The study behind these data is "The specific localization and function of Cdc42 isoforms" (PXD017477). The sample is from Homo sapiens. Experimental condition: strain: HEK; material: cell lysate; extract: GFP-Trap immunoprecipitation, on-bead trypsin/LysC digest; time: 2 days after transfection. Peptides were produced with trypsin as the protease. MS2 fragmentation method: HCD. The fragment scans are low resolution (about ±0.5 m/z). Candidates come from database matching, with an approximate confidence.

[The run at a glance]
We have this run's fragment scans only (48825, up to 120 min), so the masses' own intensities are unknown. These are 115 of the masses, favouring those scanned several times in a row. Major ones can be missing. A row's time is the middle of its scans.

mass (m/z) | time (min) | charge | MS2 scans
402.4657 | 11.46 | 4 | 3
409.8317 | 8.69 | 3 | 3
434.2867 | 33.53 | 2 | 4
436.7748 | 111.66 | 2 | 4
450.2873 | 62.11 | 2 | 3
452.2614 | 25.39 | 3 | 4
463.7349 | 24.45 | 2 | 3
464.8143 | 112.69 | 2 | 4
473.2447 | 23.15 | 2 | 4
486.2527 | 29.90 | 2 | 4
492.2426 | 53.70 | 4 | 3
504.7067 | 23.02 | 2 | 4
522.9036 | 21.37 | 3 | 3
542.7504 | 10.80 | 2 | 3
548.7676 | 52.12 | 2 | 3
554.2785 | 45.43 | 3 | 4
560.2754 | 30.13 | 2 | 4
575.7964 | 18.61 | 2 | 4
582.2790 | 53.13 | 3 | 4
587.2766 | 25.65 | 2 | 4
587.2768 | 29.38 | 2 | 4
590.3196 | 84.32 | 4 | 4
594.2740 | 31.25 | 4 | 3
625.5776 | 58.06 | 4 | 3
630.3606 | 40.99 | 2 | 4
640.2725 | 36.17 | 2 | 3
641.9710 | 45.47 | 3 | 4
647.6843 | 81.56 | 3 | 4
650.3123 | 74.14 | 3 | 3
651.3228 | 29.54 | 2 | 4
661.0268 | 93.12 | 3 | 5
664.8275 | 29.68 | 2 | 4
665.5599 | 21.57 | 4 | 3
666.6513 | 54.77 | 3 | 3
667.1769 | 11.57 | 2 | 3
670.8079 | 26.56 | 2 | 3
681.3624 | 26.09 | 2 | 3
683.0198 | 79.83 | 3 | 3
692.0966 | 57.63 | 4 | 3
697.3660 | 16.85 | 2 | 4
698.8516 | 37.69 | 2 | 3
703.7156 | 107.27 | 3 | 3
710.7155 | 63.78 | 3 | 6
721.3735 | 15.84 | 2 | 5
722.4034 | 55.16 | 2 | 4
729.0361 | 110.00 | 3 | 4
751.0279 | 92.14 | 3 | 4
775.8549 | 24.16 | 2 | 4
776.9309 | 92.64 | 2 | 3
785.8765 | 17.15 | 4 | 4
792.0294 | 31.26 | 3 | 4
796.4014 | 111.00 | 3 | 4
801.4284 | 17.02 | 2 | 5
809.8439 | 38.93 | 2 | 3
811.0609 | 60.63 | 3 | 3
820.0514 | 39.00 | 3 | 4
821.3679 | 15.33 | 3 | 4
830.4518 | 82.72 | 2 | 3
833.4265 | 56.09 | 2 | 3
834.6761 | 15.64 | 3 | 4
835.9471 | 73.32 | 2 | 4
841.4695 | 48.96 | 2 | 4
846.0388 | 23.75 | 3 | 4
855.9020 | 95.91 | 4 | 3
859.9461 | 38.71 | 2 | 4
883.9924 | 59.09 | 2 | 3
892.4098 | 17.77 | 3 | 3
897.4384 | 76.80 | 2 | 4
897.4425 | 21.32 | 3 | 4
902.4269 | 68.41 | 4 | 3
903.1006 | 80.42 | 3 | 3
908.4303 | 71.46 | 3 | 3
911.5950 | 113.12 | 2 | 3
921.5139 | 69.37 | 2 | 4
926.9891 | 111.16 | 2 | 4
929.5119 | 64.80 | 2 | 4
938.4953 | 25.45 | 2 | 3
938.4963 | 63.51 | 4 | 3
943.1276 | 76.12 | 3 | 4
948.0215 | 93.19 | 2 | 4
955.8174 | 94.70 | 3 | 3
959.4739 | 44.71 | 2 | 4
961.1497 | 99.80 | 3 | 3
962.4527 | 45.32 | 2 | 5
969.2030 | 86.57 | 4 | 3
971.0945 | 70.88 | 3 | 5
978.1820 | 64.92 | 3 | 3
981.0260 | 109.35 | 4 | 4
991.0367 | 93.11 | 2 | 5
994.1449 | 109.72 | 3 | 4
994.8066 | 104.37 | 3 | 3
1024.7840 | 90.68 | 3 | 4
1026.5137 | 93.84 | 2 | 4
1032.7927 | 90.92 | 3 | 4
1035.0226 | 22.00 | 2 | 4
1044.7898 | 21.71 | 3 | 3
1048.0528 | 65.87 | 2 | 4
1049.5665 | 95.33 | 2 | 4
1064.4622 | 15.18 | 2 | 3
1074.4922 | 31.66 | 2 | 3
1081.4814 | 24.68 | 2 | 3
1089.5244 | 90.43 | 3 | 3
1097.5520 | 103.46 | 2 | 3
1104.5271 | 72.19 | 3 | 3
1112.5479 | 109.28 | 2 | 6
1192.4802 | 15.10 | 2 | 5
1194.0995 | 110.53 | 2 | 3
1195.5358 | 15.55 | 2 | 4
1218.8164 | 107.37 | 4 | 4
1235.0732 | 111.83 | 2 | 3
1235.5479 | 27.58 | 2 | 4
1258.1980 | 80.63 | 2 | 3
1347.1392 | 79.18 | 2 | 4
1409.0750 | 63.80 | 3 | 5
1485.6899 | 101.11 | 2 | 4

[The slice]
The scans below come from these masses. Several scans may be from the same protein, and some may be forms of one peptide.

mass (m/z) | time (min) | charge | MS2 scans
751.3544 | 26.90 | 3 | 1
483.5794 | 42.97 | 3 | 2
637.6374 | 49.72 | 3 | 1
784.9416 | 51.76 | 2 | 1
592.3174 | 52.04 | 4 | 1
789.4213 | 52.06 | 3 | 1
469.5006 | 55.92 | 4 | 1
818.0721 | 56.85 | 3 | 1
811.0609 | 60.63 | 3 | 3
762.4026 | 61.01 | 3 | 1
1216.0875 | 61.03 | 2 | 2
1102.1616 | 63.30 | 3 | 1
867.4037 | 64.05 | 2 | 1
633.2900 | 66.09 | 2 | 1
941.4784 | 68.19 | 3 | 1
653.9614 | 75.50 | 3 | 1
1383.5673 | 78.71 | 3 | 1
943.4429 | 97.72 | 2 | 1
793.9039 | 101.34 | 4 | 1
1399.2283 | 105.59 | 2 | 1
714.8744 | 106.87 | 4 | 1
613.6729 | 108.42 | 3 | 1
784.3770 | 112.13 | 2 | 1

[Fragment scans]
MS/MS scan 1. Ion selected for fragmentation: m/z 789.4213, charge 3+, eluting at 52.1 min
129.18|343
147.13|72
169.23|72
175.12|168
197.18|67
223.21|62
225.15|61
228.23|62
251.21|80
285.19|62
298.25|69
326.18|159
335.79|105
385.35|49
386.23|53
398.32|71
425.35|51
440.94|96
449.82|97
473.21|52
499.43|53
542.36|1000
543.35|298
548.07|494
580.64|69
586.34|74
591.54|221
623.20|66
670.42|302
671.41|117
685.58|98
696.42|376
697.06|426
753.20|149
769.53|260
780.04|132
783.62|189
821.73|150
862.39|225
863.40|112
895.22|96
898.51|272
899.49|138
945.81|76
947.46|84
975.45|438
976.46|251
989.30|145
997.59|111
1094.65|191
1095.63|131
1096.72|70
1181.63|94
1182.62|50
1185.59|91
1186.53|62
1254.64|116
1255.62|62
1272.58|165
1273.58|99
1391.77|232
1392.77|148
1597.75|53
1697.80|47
Best candidate: SSSQSTFHIPLSPVEVKPGNVR - 99%
Annotation: {"223.21": "y4++", "542.36": "y5", "670.42": "y6", "335.79": "y6++", "769.53": "y7", "385.35": "y7++", "898.51": "y8", "449.82": "y8++", "997.59": "y9", "499.43": "y9++", "1094.65": "y10", "1181.63": "y11", "591.54": "y11++", "1391.77": "y13", "696.42": "y13++", "753.20": "y14++", "821.73": "y15++", "895.22": "y16++", "945.81": "y17++", "989.30": "y18++", "862.39": "b8", "975.45": "b9", "1185.59": "b11", "1272.58": "b12", "685.58": "b13++", "1597.75": "b15", "1254.64": "b12-H2O", "147.13": "a2", "947.46": "a9", "175.12": "y1 or b2", "548.07": "y15+++ or y10++", "783.62": "parent-H2O+++", "543.35": "y5 iso1", "671.41": "y6 iso1", "863.40": "b8 iso1", "899.49": "y8 iso1", "976.46": "b9 iso1", "1095.63": "y10 iso1", "1182.62": "y11 iso1", "1186.53": "b11 iso1", "1273.58": "b12 iso1", "1392.77": "y13 iso1"}

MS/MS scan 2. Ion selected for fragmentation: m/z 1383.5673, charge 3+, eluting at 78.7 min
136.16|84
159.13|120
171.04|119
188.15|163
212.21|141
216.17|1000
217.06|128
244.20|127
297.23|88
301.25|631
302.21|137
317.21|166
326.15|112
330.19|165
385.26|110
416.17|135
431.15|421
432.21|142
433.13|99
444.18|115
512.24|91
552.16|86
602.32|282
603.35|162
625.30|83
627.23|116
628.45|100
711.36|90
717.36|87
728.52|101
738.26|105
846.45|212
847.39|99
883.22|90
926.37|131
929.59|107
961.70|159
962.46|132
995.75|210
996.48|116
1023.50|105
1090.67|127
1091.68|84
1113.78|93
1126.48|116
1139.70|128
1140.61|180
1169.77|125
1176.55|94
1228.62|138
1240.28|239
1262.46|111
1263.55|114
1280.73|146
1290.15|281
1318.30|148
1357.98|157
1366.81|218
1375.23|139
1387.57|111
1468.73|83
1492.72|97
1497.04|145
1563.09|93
Best candidate: NTNTPNNWDTAFGHPQAYQGPATGDDDDWDEDWDGPK with an M+1 precursor - 80%; something else - 20%
Annotation: {"244.20": "y2", "301.25": "y3", "416.17": "y4", "602.32": "y5", "717.36": "y6", "846.45": "y7", "1262.46": "y10", "1357.98": "y24++", "1169.77": "y31+++", "216.17": "b2", "330.19": "b3", "431.15": "b4", "1280.73": "y23-H2O++", "625.30": "b6-NH3", "1140.61": "b10-H2O", "188.15": "a2", "136.16": "imm(Y)", "159.13": "imm(W)", "432.21": "b4 iso1", "847.39": "y7 iso1"}

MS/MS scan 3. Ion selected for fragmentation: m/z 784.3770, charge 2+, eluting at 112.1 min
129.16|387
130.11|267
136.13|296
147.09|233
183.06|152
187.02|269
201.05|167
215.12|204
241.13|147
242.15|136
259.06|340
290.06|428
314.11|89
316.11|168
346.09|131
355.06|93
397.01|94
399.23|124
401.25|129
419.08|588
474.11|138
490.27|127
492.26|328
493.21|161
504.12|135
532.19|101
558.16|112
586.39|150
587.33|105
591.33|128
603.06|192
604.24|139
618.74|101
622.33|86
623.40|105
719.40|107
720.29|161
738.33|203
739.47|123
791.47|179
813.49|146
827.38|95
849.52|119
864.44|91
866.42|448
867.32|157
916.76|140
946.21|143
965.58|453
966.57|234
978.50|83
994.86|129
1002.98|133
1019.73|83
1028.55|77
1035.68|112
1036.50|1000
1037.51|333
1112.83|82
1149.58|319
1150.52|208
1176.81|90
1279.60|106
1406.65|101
Best candidate: CGEEIAVQFVDMVK - 90%
Annotation: {"147.09": "y1", "492.26": "y4", "591.33": "y5", "738.33": "y6", "866.42": "y7", "965.58": "y8", "1036.50": "y9", "1149.58": "y10", "290.06": "b3", "419.08": "b4", "532.19": "b5", "603.06": "b6", "129.16": "y1-H2O", "504.12": "a5", "739.47": "y6 iso1", "867.32": "y7 iso1", "966.57": "y8 iso1", "1037.51": "y9 iso1", "1150.52": "y10 iso1"}

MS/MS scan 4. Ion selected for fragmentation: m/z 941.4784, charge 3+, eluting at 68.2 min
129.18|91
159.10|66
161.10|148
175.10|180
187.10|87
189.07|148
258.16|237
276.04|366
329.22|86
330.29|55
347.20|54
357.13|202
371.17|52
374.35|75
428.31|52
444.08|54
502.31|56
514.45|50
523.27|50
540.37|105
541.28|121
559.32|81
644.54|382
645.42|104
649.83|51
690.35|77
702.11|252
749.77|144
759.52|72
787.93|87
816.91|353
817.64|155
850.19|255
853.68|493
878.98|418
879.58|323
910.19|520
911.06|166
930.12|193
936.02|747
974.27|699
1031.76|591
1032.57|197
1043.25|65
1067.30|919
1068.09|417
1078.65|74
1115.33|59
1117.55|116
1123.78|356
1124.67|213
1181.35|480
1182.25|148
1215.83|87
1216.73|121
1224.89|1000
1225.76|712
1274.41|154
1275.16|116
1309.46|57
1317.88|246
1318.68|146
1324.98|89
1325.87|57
Best candidate: GMSVSDLADKLSTDDLNSLIAHAHRR - 99%
Annotation: {"175.10": "y1", "374.35": "y6++", "540.37": "y14+++", "853.68": "y15++", "910.19": "y16++", "974.27": "y17++", "649.83": "y17+++", "1031.76": "y18++", "1067.30": "y19++", "1123.78": "y20++", "749.77": "y20+++", "1181.35": "y21++", "787.93": "y21+++", "1224.89": "y22++", "816.91": "y22+++", "1274.41": "y23++", "850.19": "y23+++", "1317.88": "y24++", "878.98": "y24+++", "189.07": "b2", "276.04": "b3", "690.35": "b7", "1117.55": "b11", "1324.98": "b25++", "1215.83": "y22-H2O++", "258.16": "b3-H2O", "357.13": "b4-H2O", "444.08": "b5-H2O", "161.10": "a2", "347.20": "a4", "559.32": "b11++ or b6-H2O", "644.54": "y11++ or b13-H2O++", "702.11": "y12++ or b14-H2O++"}

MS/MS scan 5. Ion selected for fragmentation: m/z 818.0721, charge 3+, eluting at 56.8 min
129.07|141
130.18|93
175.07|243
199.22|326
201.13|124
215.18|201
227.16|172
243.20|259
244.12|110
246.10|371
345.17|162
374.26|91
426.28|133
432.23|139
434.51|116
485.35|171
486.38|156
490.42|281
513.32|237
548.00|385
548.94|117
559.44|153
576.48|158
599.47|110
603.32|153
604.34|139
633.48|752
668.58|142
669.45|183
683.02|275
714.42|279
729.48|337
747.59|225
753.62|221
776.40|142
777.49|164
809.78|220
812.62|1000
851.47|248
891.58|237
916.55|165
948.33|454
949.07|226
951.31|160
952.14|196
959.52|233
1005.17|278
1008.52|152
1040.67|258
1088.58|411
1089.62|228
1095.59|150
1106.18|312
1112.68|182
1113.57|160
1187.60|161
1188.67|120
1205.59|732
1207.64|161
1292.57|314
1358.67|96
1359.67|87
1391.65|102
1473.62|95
Best candidate: SREILDHQDGNVEDDGLTGLLR - 99%
Annotation: {"175.07": "y1", "201.13": "y3++", "559.44": "y5", "729.48": "y7", "959.52": "y9", "1088.58": "y10", "1187.60": "y11", "1358.67": "y13", "1473.62": "y14", "1040.67": "y19++", "599.47": "b5", "714.42": "b6", "851.47": "b7", "426.28": "b7++", "490.42": "b8++", "548.00": "b9++", "576.48": "b10++", "633.48": "b11++", "683.02": "b12++", "747.59": "b13++", "227.16": "b2-NH3", "345.17": "a3", "1089.62": "y10 iso1", "1188.67": "y11 iso1", "1359.67": "y13 iso1"}

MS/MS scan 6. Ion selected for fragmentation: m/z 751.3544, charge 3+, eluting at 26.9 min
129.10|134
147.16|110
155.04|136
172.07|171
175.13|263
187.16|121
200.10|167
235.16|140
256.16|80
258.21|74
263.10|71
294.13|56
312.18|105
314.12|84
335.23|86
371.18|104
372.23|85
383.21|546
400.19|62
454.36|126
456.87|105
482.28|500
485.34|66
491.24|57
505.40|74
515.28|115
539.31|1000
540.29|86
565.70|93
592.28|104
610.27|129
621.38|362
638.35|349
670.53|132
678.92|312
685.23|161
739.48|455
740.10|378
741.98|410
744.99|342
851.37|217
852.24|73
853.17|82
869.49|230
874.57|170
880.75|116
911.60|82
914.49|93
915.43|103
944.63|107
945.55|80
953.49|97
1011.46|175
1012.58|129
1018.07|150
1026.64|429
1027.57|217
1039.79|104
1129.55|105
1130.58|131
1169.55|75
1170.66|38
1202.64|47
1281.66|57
Best candidate: AGDRDPLGNDCPEQDRLPQR - 90%
Annotation: {"175.13": "y1", "335.23": "y5++", "456.87": "y7++", "621.38": "y10++", "678.92": "y11++", "491.24": "y12+++", "869.49": "y15++", "129.10": "b2", "515.28": "b5", "258.21": "b5++", "1011.46": "b10", "1039.79": "b19++", "383.21": "b4-NH3 or y3-NH3", "1012.58": "b10 iso1"}

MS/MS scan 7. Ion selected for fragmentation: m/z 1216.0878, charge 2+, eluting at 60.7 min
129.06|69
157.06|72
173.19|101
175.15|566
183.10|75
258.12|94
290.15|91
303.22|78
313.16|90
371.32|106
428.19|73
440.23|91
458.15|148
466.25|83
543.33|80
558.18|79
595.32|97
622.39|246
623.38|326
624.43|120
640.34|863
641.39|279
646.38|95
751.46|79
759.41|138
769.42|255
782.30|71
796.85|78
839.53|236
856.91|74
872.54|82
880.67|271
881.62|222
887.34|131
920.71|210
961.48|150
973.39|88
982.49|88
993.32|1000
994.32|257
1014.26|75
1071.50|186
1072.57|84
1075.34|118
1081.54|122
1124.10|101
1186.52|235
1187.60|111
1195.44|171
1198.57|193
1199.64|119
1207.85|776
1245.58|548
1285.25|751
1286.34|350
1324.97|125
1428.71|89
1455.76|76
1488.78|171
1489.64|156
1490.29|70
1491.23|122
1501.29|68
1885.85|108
Best candidate: ALQSGQCAGAALDVFTEEPPRDR - 90%
Annotation: {"175.15": "y1", "290.15": "y2", "543.33": "y4", "640.34": "y5", "769.42": "y6", "1245.58": "y10", "872.54": "y16++", "1124.10": "y21++", "313.16": "b3", "759.41": "b8", "887.34": "b10", "1071.50": "b12", "1186.52": "b13", "428.19": "y3-H2O", "622.39": "y5-H2O", "623.38": "y5-NH3", "751.46": "y6-H2O", "982.49": "y8-NH3", "1455.76": "y12-H2O", "440.23": "b5-NH3", "624.43": "y5-NH3 iso1", "641.39": "y5 iso1", "1072.57": "b12 iso1", "1187.60": "b13 iso1"}

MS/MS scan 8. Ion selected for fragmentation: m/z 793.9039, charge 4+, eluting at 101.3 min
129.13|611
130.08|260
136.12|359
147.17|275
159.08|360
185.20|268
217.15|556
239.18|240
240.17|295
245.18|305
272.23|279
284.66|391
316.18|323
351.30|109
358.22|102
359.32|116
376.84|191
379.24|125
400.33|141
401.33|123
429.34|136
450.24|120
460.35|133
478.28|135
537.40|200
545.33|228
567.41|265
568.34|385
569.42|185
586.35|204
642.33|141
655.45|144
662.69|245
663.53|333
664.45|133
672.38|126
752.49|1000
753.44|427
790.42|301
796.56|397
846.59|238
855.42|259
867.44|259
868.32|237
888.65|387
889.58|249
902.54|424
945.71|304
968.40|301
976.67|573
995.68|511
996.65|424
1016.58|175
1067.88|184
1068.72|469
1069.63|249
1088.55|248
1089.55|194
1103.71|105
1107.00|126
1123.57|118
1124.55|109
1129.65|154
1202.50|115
Best candidate: SGAYVALTLLGSSPSSMGISGLQQDPSPAGAPR - 90%
Annotation: {"272.23": "y2", "400.33": "y4", "568.34": "y6", "655.45": "y7", "752.49": "y8", "376.84": "y8++", "867.44": "y9", "995.68": "y10", "1123.57": "y11", "379.24": "b4", "478.28": "b5", "460.35": "b5-H2O", "1016.58": "b22-H2O++", "136.12": "imm(Y)", "569.42": "y6 iso1", "753.44": "y8 iso1"}

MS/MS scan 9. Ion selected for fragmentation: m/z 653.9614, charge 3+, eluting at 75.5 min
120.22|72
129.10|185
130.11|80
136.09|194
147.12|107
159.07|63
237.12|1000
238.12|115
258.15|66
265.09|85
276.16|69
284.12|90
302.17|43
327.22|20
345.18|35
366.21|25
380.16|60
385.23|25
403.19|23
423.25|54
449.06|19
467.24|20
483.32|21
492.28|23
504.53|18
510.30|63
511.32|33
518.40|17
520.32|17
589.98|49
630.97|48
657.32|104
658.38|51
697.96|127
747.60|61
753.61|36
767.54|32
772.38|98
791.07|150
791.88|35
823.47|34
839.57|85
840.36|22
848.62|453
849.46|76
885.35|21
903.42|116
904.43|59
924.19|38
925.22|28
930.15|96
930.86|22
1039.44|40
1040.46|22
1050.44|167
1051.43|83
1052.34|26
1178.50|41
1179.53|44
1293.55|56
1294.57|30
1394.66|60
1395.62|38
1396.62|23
Best candidate: TYDSVTDKFMDFSFEK - 99%
Annotation: {"147.12": "y1", "276.16": "y2", "423.25": "y3", "510.30": "y4", "657.32": "y5", "772.38": "y6", "903.42": "y7", "1050.44": "y8", "1178.50": "y9", "589.98": "y9++", "1293.55": "y10", "1394.66": "y11", "697.96": "y11++", "747.60": "y12++", "791.07": "y13++", "848.62": "y14++", "930.15": "y15++", "265.09": "b2", "380.16": "b3", "467.24": "b4", "284.12": "b5++", "129.10": "y1-H2O", "258.15": "y2-H2O", "492.28": "y4-H2O", "885.35": "y7-H2O", "839.57": "y14-H2O++", "1039.44": "b9-H2O", "237.12": "a2", "120.22": "imm(F)", "136.09": "imm(Y)", "658.38": "y5 iso1", "904.43": "y7 iso1", "1051.43": "y8 iso1", "1294.57": "y10 iso1", "1395.62": "y11 iso1"}

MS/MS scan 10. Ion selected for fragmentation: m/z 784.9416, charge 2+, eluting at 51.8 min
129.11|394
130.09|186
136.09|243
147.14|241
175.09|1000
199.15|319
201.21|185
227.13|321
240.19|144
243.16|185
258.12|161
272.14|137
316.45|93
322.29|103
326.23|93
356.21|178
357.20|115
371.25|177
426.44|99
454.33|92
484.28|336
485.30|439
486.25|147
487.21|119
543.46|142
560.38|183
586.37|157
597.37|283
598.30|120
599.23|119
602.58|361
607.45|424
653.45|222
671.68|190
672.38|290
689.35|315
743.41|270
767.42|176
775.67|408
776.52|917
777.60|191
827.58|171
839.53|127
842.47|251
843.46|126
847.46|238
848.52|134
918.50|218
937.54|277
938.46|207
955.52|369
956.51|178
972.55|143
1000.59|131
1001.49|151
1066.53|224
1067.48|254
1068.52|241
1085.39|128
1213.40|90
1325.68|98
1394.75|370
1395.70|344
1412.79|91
Best candidate: LLEQILVAENRDR - 99%
Annotation: {"175.09": "y1", "560.38": "y4", "689.35": "y5", "972.55": "y8", "543.46": "y9++", "607.45": "y10++", "227.13": "b2", "356.21": "b3", "484.28": "b4", "597.37": "b5", "1394.75": "b12", "272.14": "y2-H2O", "955.52": "y8-NH3", "1325.68": "y11-NH3", "199.15": "a2", "775.67": "parent-H2O++", "598.30": "b5 iso1", "956.51": "y8-NH3 iso1", "1395.70": "b12 iso1"}

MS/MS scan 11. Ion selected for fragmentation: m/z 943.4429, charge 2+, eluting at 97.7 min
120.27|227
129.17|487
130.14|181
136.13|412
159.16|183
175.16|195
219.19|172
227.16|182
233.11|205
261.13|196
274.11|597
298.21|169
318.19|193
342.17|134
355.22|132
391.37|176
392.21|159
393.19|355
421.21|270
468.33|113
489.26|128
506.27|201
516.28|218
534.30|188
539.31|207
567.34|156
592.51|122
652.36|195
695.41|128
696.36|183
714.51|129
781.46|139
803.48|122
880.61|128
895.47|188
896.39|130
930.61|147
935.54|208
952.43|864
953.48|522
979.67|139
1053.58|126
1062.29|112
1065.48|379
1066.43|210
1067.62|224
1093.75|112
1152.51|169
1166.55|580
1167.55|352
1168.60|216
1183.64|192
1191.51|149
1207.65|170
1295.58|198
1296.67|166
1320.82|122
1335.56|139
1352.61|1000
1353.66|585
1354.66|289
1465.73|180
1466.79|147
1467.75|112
Best candidate: TGDFLGETIGNELFNCR - 90%
Annotation: {"175.16": "y1", "392.21": "y3", "539.31": "y4", "652.36": "y5", "781.46": "y6", "895.47": "y7", "952.43": "y8", "1065.48": "y9", "1166.55": "y10", "1295.58": "y11", "1352.61": "y12", "1465.73": "y13", "159.16": "b2", "274.11": "b3", "421.21": "b4", "534.30": "b5", "261.13": "y2-NH3", "1335.56": "y12-NH3", "516.28": "b5-H2O", "393.19": "a4", "506.27": "a5", "896.39": "y7 iso1", "953.48": "y8 iso1", "1066.43": "y9 iso1", "1167.55": "y10 iso1", "1296.67": "y11 iso1", "1353.66": "y12 iso1", "1466.79": "y13 iso1"}

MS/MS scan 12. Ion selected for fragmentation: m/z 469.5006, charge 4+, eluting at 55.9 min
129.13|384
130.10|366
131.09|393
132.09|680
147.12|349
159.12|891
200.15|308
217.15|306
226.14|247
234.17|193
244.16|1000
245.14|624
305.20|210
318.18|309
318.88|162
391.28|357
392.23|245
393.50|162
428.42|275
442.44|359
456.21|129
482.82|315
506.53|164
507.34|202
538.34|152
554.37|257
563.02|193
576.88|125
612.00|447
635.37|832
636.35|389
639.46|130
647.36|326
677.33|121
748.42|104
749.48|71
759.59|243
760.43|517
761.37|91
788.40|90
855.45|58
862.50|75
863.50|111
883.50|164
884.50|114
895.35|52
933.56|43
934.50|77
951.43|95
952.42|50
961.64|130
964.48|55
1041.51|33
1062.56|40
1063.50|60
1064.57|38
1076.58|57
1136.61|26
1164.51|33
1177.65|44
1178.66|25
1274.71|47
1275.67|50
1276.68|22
Best candidate: AQSAPDKDKWLPFFPK - 99%
Annotation: {"147.12": "y1", "244.16": "y2", "391.28": "y3", "538.34": "y4", "635.37": "y5", "318.18": "y5++", "748.42": "y6", "934.50": "y7", "1062.56": "y8", "1177.65": "y9", "393.50": "y9+++", "759.59": "y12++", "200.15": "b2", "129.13": "y1-H2O", "226.14": "y2-H2O", "612.00": "b11-H2O++", "159.12": "imm(W)", "636.35": "y5 iso1", "1178.66": "y9 iso1"}

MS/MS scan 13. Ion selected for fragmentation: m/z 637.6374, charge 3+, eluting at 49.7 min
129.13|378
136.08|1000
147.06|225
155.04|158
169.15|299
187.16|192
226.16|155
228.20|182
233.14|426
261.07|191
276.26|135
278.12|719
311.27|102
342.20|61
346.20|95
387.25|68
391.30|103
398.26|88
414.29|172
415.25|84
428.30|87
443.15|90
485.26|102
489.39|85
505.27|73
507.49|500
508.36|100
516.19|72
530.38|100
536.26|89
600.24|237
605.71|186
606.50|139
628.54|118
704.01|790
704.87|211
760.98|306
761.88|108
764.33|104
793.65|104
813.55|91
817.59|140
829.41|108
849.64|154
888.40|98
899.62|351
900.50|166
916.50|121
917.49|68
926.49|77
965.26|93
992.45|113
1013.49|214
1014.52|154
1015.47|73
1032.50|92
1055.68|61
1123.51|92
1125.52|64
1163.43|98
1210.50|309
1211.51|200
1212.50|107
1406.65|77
Best candidate: YNINPVSMDICKQEEK - 90%
Annotation: {"147.06": "y1", "276.26": "y2", "764.33": "y6", "992.45": "y8", "1123.51": "y9", "1210.50": "y10", "605.71": "y10++", "1406.65": "y12", "704.01": "y12++", "760.98": "y13++", "507.49": "y13+++", "817.59": "y14++", "278.12": "b2", "391.30": "b3", "505.27": "b4", "129.13": "y1-H2O", "387.25": "y3-H2O", "516.19": "y4-NH3", "261.07": "b2-NH3", "136.08": "imm(Y)", "1211.51": "y10 iso1"}

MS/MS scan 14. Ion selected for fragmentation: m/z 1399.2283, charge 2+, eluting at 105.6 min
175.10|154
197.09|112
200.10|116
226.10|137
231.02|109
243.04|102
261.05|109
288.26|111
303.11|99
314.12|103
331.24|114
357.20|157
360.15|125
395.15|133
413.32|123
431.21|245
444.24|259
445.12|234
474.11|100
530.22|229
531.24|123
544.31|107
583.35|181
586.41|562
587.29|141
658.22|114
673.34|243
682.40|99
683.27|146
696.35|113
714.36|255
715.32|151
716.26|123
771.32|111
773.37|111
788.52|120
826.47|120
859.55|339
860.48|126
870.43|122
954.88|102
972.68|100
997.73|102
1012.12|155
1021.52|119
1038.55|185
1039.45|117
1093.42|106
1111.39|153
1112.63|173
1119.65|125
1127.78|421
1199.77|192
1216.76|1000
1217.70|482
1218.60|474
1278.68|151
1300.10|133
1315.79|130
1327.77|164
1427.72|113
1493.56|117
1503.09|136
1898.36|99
Best candidate: VMELAPAGMPTQQQVPFLSVGGDIGVR - 98%
Annotation: {"175.10": "y1", "331.24": "y3", "444.24": "y4", "673.34": "y7", "859.55": "y9", "972.68": "y10", "1119.65": "y11", "1216.76": "y12", "1315.79": "y13", "1127.78": "y22++", "231.02": "b2", "360.15": "b3", "544.31": "b5", "314.12": "y3-NH3", "860.48": "y9 iso1", "1217.70": "y12 iso1"}

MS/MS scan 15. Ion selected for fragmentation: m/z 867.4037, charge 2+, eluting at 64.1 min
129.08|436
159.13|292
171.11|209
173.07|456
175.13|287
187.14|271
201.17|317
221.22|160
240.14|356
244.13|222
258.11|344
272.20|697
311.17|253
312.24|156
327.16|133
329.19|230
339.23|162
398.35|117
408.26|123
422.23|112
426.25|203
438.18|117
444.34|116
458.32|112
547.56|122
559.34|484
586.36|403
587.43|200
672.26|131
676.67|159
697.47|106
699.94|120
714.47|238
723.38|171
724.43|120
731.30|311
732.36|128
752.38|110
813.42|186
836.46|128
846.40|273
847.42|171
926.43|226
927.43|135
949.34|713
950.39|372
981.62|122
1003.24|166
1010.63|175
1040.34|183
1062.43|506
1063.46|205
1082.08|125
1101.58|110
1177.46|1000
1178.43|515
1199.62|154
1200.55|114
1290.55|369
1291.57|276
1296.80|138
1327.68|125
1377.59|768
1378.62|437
Best candidate: LGSVSLDLCDGDTGEPR - 90%
Annotation: {"175.13": "y1", "272.20": "y2", "458.32": "y4", "559.34": "y5", "731.30": "y7", "846.40": "y8", "949.34": "y9", "1062.43": "y10", "1177.46": "y11", "1290.55": "y12", "1377.59": "y13", "171.11": "b2", "258.11": "b3", "444.34": "b5", "672.26": "b7", "240.14": "b3-H2O", "339.23": "b4-H2O", "426.25": "b5-H2O", "329.19": "a4", "732.36": "y7 iso1", "847.42": "y8 iso1", "950.39": "y9 iso1", "1063.46": "y10 iso1", "1178.43": "y11 iso1", "1291.57": "y12 iso1", "1378.62": "y13 iso1"}

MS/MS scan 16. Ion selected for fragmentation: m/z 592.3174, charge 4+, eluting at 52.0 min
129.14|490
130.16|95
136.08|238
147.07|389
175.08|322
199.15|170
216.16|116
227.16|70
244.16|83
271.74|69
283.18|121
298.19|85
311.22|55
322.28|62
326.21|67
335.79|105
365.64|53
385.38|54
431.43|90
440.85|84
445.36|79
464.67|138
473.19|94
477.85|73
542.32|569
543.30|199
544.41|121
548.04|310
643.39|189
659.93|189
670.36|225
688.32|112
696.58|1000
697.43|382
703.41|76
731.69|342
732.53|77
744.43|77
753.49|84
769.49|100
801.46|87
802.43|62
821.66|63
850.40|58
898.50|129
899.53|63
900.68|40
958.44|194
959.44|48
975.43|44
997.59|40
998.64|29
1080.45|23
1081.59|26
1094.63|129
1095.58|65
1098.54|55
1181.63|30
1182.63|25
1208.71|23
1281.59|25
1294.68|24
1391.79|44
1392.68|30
The same neutral mass as scan 1, at another charge and at about the same time. The peaks in common include that scan's y7++, y8, y9, y10, y11, y13, y13++ and y15++.
Best candidate: SSSQSTFHIPLSPVEVKPGNVR - 99%
Annotation: {"445.36": "y4", "542.32": "y5", "271.74": "y5++", "670.36": "y6", "335.79": "y6++", "769.49": "y7", "385.38": "y7++", "898.50": "y8", "997.59": "y9", "1094.63": "y10", "1181.63": "y11", "1294.68": "y12", "1391.79": "y13", "696.58": "y13++", "464.67": "y13+++", "821.66": "y15++", "659.93": "y18+++", "975.43": "b9", "244.16": "b3-H2O", "958.44": "b9-NH3", "147.07": "a2", "175.08": "y1 or b2", "548.04": "y15+++ or y10++", "731.69": "y20+++ or b21+++", "543.30": "y5 iso1", "899.53": "y8 iso1", "959.44": "b9-NH3 iso1", "998.64": "y9 iso1", "1095.58": "y10 iso1", "1182.63": "y11 iso1", "1392.68": "y13 iso1"}

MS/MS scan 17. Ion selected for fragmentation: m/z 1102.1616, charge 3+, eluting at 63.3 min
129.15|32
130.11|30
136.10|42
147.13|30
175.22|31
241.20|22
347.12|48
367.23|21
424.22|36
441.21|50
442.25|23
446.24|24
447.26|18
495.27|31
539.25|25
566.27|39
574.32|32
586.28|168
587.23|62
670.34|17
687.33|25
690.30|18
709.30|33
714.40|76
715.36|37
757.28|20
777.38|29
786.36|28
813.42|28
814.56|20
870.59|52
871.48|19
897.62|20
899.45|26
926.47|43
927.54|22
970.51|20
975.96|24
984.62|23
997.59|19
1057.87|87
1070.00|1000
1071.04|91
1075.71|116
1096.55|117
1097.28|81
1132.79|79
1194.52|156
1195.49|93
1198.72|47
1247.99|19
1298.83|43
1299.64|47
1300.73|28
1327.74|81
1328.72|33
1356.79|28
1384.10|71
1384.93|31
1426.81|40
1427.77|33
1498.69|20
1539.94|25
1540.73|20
Best candidate: T[Phospho]RNSGIWESPELDRNLAEDASSTEAAGGYK - 65%; TRNS[Phospho]GIWESPELDRNLAEDASSTEAAGGYK - 25%; something else - 10%
These differ only in where the modification sits.
Annotation (top candidate): {"147.13": "y1", "367.23": "y3", "495.27": "y5", "566.27": "y6", "970.51": "y10", "870.59": "y17++", "984.62": "y19++", "1097.28": "y21++", "1298.83": "y24++", "539.25": "b4", "709.30": "b6", "129.15": "y1-H2O", "441.21": "b4-H3PO4", "1070.00": "parent-H3PO4+++", "1096.55": "parent-H2O+++", "136.10": "imm(Y)"}

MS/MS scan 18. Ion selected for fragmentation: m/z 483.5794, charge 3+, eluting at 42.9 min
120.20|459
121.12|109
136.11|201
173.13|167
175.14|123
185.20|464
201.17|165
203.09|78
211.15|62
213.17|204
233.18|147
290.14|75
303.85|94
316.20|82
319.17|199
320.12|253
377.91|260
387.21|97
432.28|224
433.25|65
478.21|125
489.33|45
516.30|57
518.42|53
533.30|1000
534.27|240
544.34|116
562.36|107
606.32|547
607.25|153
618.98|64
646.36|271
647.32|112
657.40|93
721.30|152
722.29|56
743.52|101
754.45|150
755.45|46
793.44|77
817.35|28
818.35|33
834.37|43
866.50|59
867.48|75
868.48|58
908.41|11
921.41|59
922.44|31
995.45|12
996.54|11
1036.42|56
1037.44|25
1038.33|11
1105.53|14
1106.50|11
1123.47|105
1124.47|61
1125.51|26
Best candidate: VLISDSLDPCCRK - 90%
Annotation: {"606.32": "y5", "303.85": "y5++", "721.30": "y6", "834.37": "y7", "921.41": "y8", "1036.42": "y9", "1123.47": "y10", "562.36": "y10++", "618.98": "y11++", "213.17": "b2", "817.35": "y7-NH3", "185.20": "a2", "607.25": "y5 iso1", "722.29": "y6 iso1", "1037.44": "y9 iso1", "1124.47": "y10 iso1"}

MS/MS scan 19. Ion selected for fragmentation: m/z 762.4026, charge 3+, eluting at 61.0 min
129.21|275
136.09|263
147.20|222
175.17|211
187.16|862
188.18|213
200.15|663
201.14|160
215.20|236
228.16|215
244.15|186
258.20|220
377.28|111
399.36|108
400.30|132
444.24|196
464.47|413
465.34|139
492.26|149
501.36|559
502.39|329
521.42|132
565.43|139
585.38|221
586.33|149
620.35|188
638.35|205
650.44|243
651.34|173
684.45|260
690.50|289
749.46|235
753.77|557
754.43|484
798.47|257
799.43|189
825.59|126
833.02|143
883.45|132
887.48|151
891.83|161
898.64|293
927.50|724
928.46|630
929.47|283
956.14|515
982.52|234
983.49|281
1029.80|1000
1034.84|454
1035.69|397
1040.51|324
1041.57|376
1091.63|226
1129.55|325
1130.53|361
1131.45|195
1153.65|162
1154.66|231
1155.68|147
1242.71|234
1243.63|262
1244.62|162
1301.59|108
Best candidate: RIEGEVN[+0.9840]EILFCQLHPEQK with an M+2 precursor - 85%; RIEGEVNEILFCQLHPEQK with an M+3 precursor - 5%
A deamidated peptide is hard to tell from a heavier isotope of the unmodified one.
Annotation (top candidate): {"147.20": "y1", "501.36": "y4", "638.35": "y5", "982.52": "y8", "1129.55": "y9", "565.43": "y9++", "377.28": "y9+++", "1242.71": "y10", "399.36": "b3", "200.15": "b3++", "585.38": "b5", "684.45": "b6", "400.30": "b7++", "1041.57": "b9", "521.42": "b9++", "1154.66": "b10", "1301.59": "b11", "258.20": "y2-NH3", "620.35": "y5-H2O", "129.21": "a1 or y1-H2O", "1155.68": "b10 iso1"}

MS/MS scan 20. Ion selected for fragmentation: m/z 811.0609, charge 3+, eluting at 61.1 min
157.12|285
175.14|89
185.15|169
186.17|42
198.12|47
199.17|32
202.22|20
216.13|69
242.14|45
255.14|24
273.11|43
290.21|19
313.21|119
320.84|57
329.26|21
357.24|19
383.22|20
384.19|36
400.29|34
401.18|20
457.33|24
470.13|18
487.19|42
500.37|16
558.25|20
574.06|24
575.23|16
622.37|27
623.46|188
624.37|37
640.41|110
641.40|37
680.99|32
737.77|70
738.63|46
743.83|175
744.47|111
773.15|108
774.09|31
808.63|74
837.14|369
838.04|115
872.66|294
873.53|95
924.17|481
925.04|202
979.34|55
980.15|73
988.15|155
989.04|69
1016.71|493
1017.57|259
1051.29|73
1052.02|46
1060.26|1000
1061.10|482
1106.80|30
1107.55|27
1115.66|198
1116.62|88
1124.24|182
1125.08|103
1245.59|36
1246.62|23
The same neutral mass as scan 7, in a different charge state and at about the same time. The peaks in common include scan 7's b3, y1, y2, y5, y10, y16++ and y21++.
Best candidate: ALQSGQCAGAALDVFTEEPPRDR - 90%
Annotation: {"175.14": "y1", "290.21": "y2", "640.41": "y5", "320.84": "y5++", "574.06": "y9++", "1245.59": "y10", "680.99": "y11++", "773.15": "y13++", "808.63": "y14++", "837.14": "y15++", "872.66": "y16++", "924.17": "y17++", "988.15": "y18++", "1016.71": "y19++", "1060.26": "y20++", "1124.24": "y21++", "185.15": "b2", "313.21": "b3", "400.29": "b4", "457.33": "b5", "273.11": "y2-NH3", "622.37": "y5-H2O", "743.83": "y21-H2O+++", "383.22": "b4-NH3", "157.12": "a2 or y1-H2O", "623.46": "y10++ or y5-NH3", "641.40": "y5 iso1", "1246.62": "y10 iso1"}

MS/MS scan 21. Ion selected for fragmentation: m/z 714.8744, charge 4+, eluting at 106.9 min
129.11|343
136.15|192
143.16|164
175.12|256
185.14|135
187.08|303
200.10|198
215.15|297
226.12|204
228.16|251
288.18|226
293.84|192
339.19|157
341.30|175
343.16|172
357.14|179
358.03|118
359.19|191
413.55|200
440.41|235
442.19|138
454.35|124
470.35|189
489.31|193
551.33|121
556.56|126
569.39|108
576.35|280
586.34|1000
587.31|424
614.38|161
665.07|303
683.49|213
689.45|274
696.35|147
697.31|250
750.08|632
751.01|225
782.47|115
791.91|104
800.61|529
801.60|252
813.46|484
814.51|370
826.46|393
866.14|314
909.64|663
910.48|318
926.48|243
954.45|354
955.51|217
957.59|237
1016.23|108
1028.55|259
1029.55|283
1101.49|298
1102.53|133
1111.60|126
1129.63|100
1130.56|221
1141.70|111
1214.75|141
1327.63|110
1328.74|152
Best candidate: MPQLKPETISMTGLNLFQHLCNLAR with an M+1 precursor - 90%
Annotation: {"175.12": "y1", "359.19": "y3", "576.35": "y5", "689.45": "y6", "826.46": "y7", "954.45": "y8", "1101.49": "y9", "551.33": "y9++", "1214.75": "y10", "1328.74": "y11", "665.07": "y11++", "750.08": "y13++", "800.61": "y14++", "866.14": "y15++", "909.64": "y16++", "1129.63": "y20++", "357.14": "b3", "470.35": "b4", "228.16": "y2-H2O", "341.30": "y3-H2O", "339.19": "b3-H2O", "955.51": "y8 iso1", "1102.53": "y9 iso1"}

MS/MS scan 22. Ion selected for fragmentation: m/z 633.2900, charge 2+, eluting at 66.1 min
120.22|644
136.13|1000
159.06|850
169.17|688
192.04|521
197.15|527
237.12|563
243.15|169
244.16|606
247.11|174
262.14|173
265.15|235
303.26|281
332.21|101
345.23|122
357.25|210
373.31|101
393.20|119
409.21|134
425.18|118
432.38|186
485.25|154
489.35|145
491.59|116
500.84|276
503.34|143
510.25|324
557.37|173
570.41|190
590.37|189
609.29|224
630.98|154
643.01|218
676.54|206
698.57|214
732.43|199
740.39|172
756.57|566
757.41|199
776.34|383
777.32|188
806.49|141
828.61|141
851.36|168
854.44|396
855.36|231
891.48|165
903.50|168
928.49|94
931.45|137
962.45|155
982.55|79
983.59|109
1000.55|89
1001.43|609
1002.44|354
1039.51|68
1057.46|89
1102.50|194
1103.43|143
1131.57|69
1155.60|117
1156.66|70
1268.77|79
Best candidate: YTFNMVTMMK - 99%
Annotation: {"409.21": "y3", "510.25": "y4", "609.29": "y5", "740.39": "y6", "854.44": "y7", "1001.43": "y8", "1102.50": "y9", "265.15": "b2", "247.11": "b2-H2O", "237.12": "a2", "120.22": "imm(F)", "855.36": "y7 iso1", "1002.44": "y8 iso1", "1103.43": "y9 iso1"}

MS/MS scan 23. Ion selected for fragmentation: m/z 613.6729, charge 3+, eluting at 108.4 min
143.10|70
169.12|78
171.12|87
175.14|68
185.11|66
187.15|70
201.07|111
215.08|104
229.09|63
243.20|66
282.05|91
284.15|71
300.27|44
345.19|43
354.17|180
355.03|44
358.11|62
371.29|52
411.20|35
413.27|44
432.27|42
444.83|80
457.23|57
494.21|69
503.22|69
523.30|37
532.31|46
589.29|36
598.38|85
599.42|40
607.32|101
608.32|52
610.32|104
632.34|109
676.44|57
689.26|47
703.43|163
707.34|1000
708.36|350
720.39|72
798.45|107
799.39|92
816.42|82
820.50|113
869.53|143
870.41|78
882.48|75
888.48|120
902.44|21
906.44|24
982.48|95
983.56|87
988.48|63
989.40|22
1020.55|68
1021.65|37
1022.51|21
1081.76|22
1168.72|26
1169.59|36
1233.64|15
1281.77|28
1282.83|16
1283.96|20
Best candidate: TSAAYLLVSLIPSNSFR - 99%
Annotation: {"175.14": "y1", "523.30": "y4", "610.32": "y5", "707.34": "y6", "354.17": "y6++", "820.50": "y7", "1020.55": "y9", "869.53": "y16++", "494.21": "b5", "607.32": "b6", "720.39": "b7", "906.44": "b9", "689.26": "y6-H2O", "171.12": "b2-H2O", "589.29": "b6-H2O", "703.43": "b7-NH3", "888.48": "b9-H2O", "444.83": "b9-H2O++", "608.32": "b6 iso1", "708.36": "y6 iso1", "1021.65": "y9 iso1"}

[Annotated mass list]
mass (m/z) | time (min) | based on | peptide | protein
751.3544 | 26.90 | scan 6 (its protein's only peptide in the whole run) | AGDRDPLGNDCPEQDRLPQR | UBIAD1 (rests on one peptide)
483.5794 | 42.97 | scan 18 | VLISDSLDPCCRK | PHGDH
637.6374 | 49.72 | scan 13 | YNINPVSMDICKQEEK | AASS
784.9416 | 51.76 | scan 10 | LLEQILVAENRDR | SARM1
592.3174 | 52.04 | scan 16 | SSSQSTFHIPLSPVEVKPGNVR | ARHGEF11
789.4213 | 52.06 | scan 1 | SSSQSTFHIPLSPVEVKPGNVR | ARHGEF11
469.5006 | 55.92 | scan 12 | AQSAPDKDKWLPFFPK | ARHGEF11
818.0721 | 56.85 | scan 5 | SREILDHQDGNVEDDGLTGLLR | USP34
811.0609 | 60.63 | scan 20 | ALQSGQCAGAALDVFTEEPPRDR | PHGDH
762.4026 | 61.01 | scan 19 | RIEGEVN[+0.9840]EILFCQLHPEQK with an M+2 precursor | METTL13
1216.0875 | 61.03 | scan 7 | ALQSGQCAGAALDVFTEEPPRDR | PHGDH
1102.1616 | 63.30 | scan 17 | T[Phospho]RNSGIWESPELDRNLAEDASSTEAAGGYK (site uncertain) | ARHGEF11
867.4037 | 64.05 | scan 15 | LGSVSLDLCDGDTGEPR | METTL13
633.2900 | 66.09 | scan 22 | YTFNMVTMMK | USP34
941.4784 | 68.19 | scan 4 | GMSVSDLADKLSTDDLNSLIAHAHRR | IMMT
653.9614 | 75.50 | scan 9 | TYDSVTDKFMDFSFEK | USP34
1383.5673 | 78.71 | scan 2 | NTNTPNNWDTAFGHPQAYQGPATGDDDDWDEDWDGPK with an M+1 precursor (uncertain) | SNX9, if the peptide is right
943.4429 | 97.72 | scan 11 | TGDFLGETIGNELFNCR | USP34
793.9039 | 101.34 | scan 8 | SGAYVALTLLGSSPSSMGISGLQQDPSPAGAPR | ARHGEF11
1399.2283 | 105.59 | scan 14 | VMELAPAGMPTQQQVPFLSVGGDIGVR | METTL13
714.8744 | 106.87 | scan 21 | MPQLKPETISMTGLNLFQHLCNLAR with an M+1 precursor | USP34
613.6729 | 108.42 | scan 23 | TSAAYLLVSLIPSNSFR | USP34
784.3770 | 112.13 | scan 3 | CGEEIAVQFVDMVK | PHGDH

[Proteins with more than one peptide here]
- Scans 1, 8, 12, 16 and 17: 4 peptides of Rho guanine nucleotide exchange factor 11 (ARHGEF11, O15085). These scans cover residues 111-143, 499-514, 545-566 and 1292-1321 of its 1522 residues.
- Scans 3, 7, 18 and 20: 3 peptides of D-3-phosphoglycerate dehydrogenase (PHGDH, O43175). These scans cover residues 9-21, 248-270 and 295-308 of its 533 residues.
- Scans 5, 9, 11, 21, 22 and 23: 6 peptides of Ubiquitin carboxyl-terminal hydrolase 34 (USP34, Q70CQ2). These scans cover residues 726-742, 1057-1081, 1771-1792, 2091-2100, 2212-2227 and 2682-2698 of its 3546 residues.
- Scans 14, 15 and 19: 3 peptides of eEF1A lysine and N-terminal methyltransferase (METTL13, Q8N6R0). These scans cover residues 265-281, 358-384 and 641-659 of its 699 residues.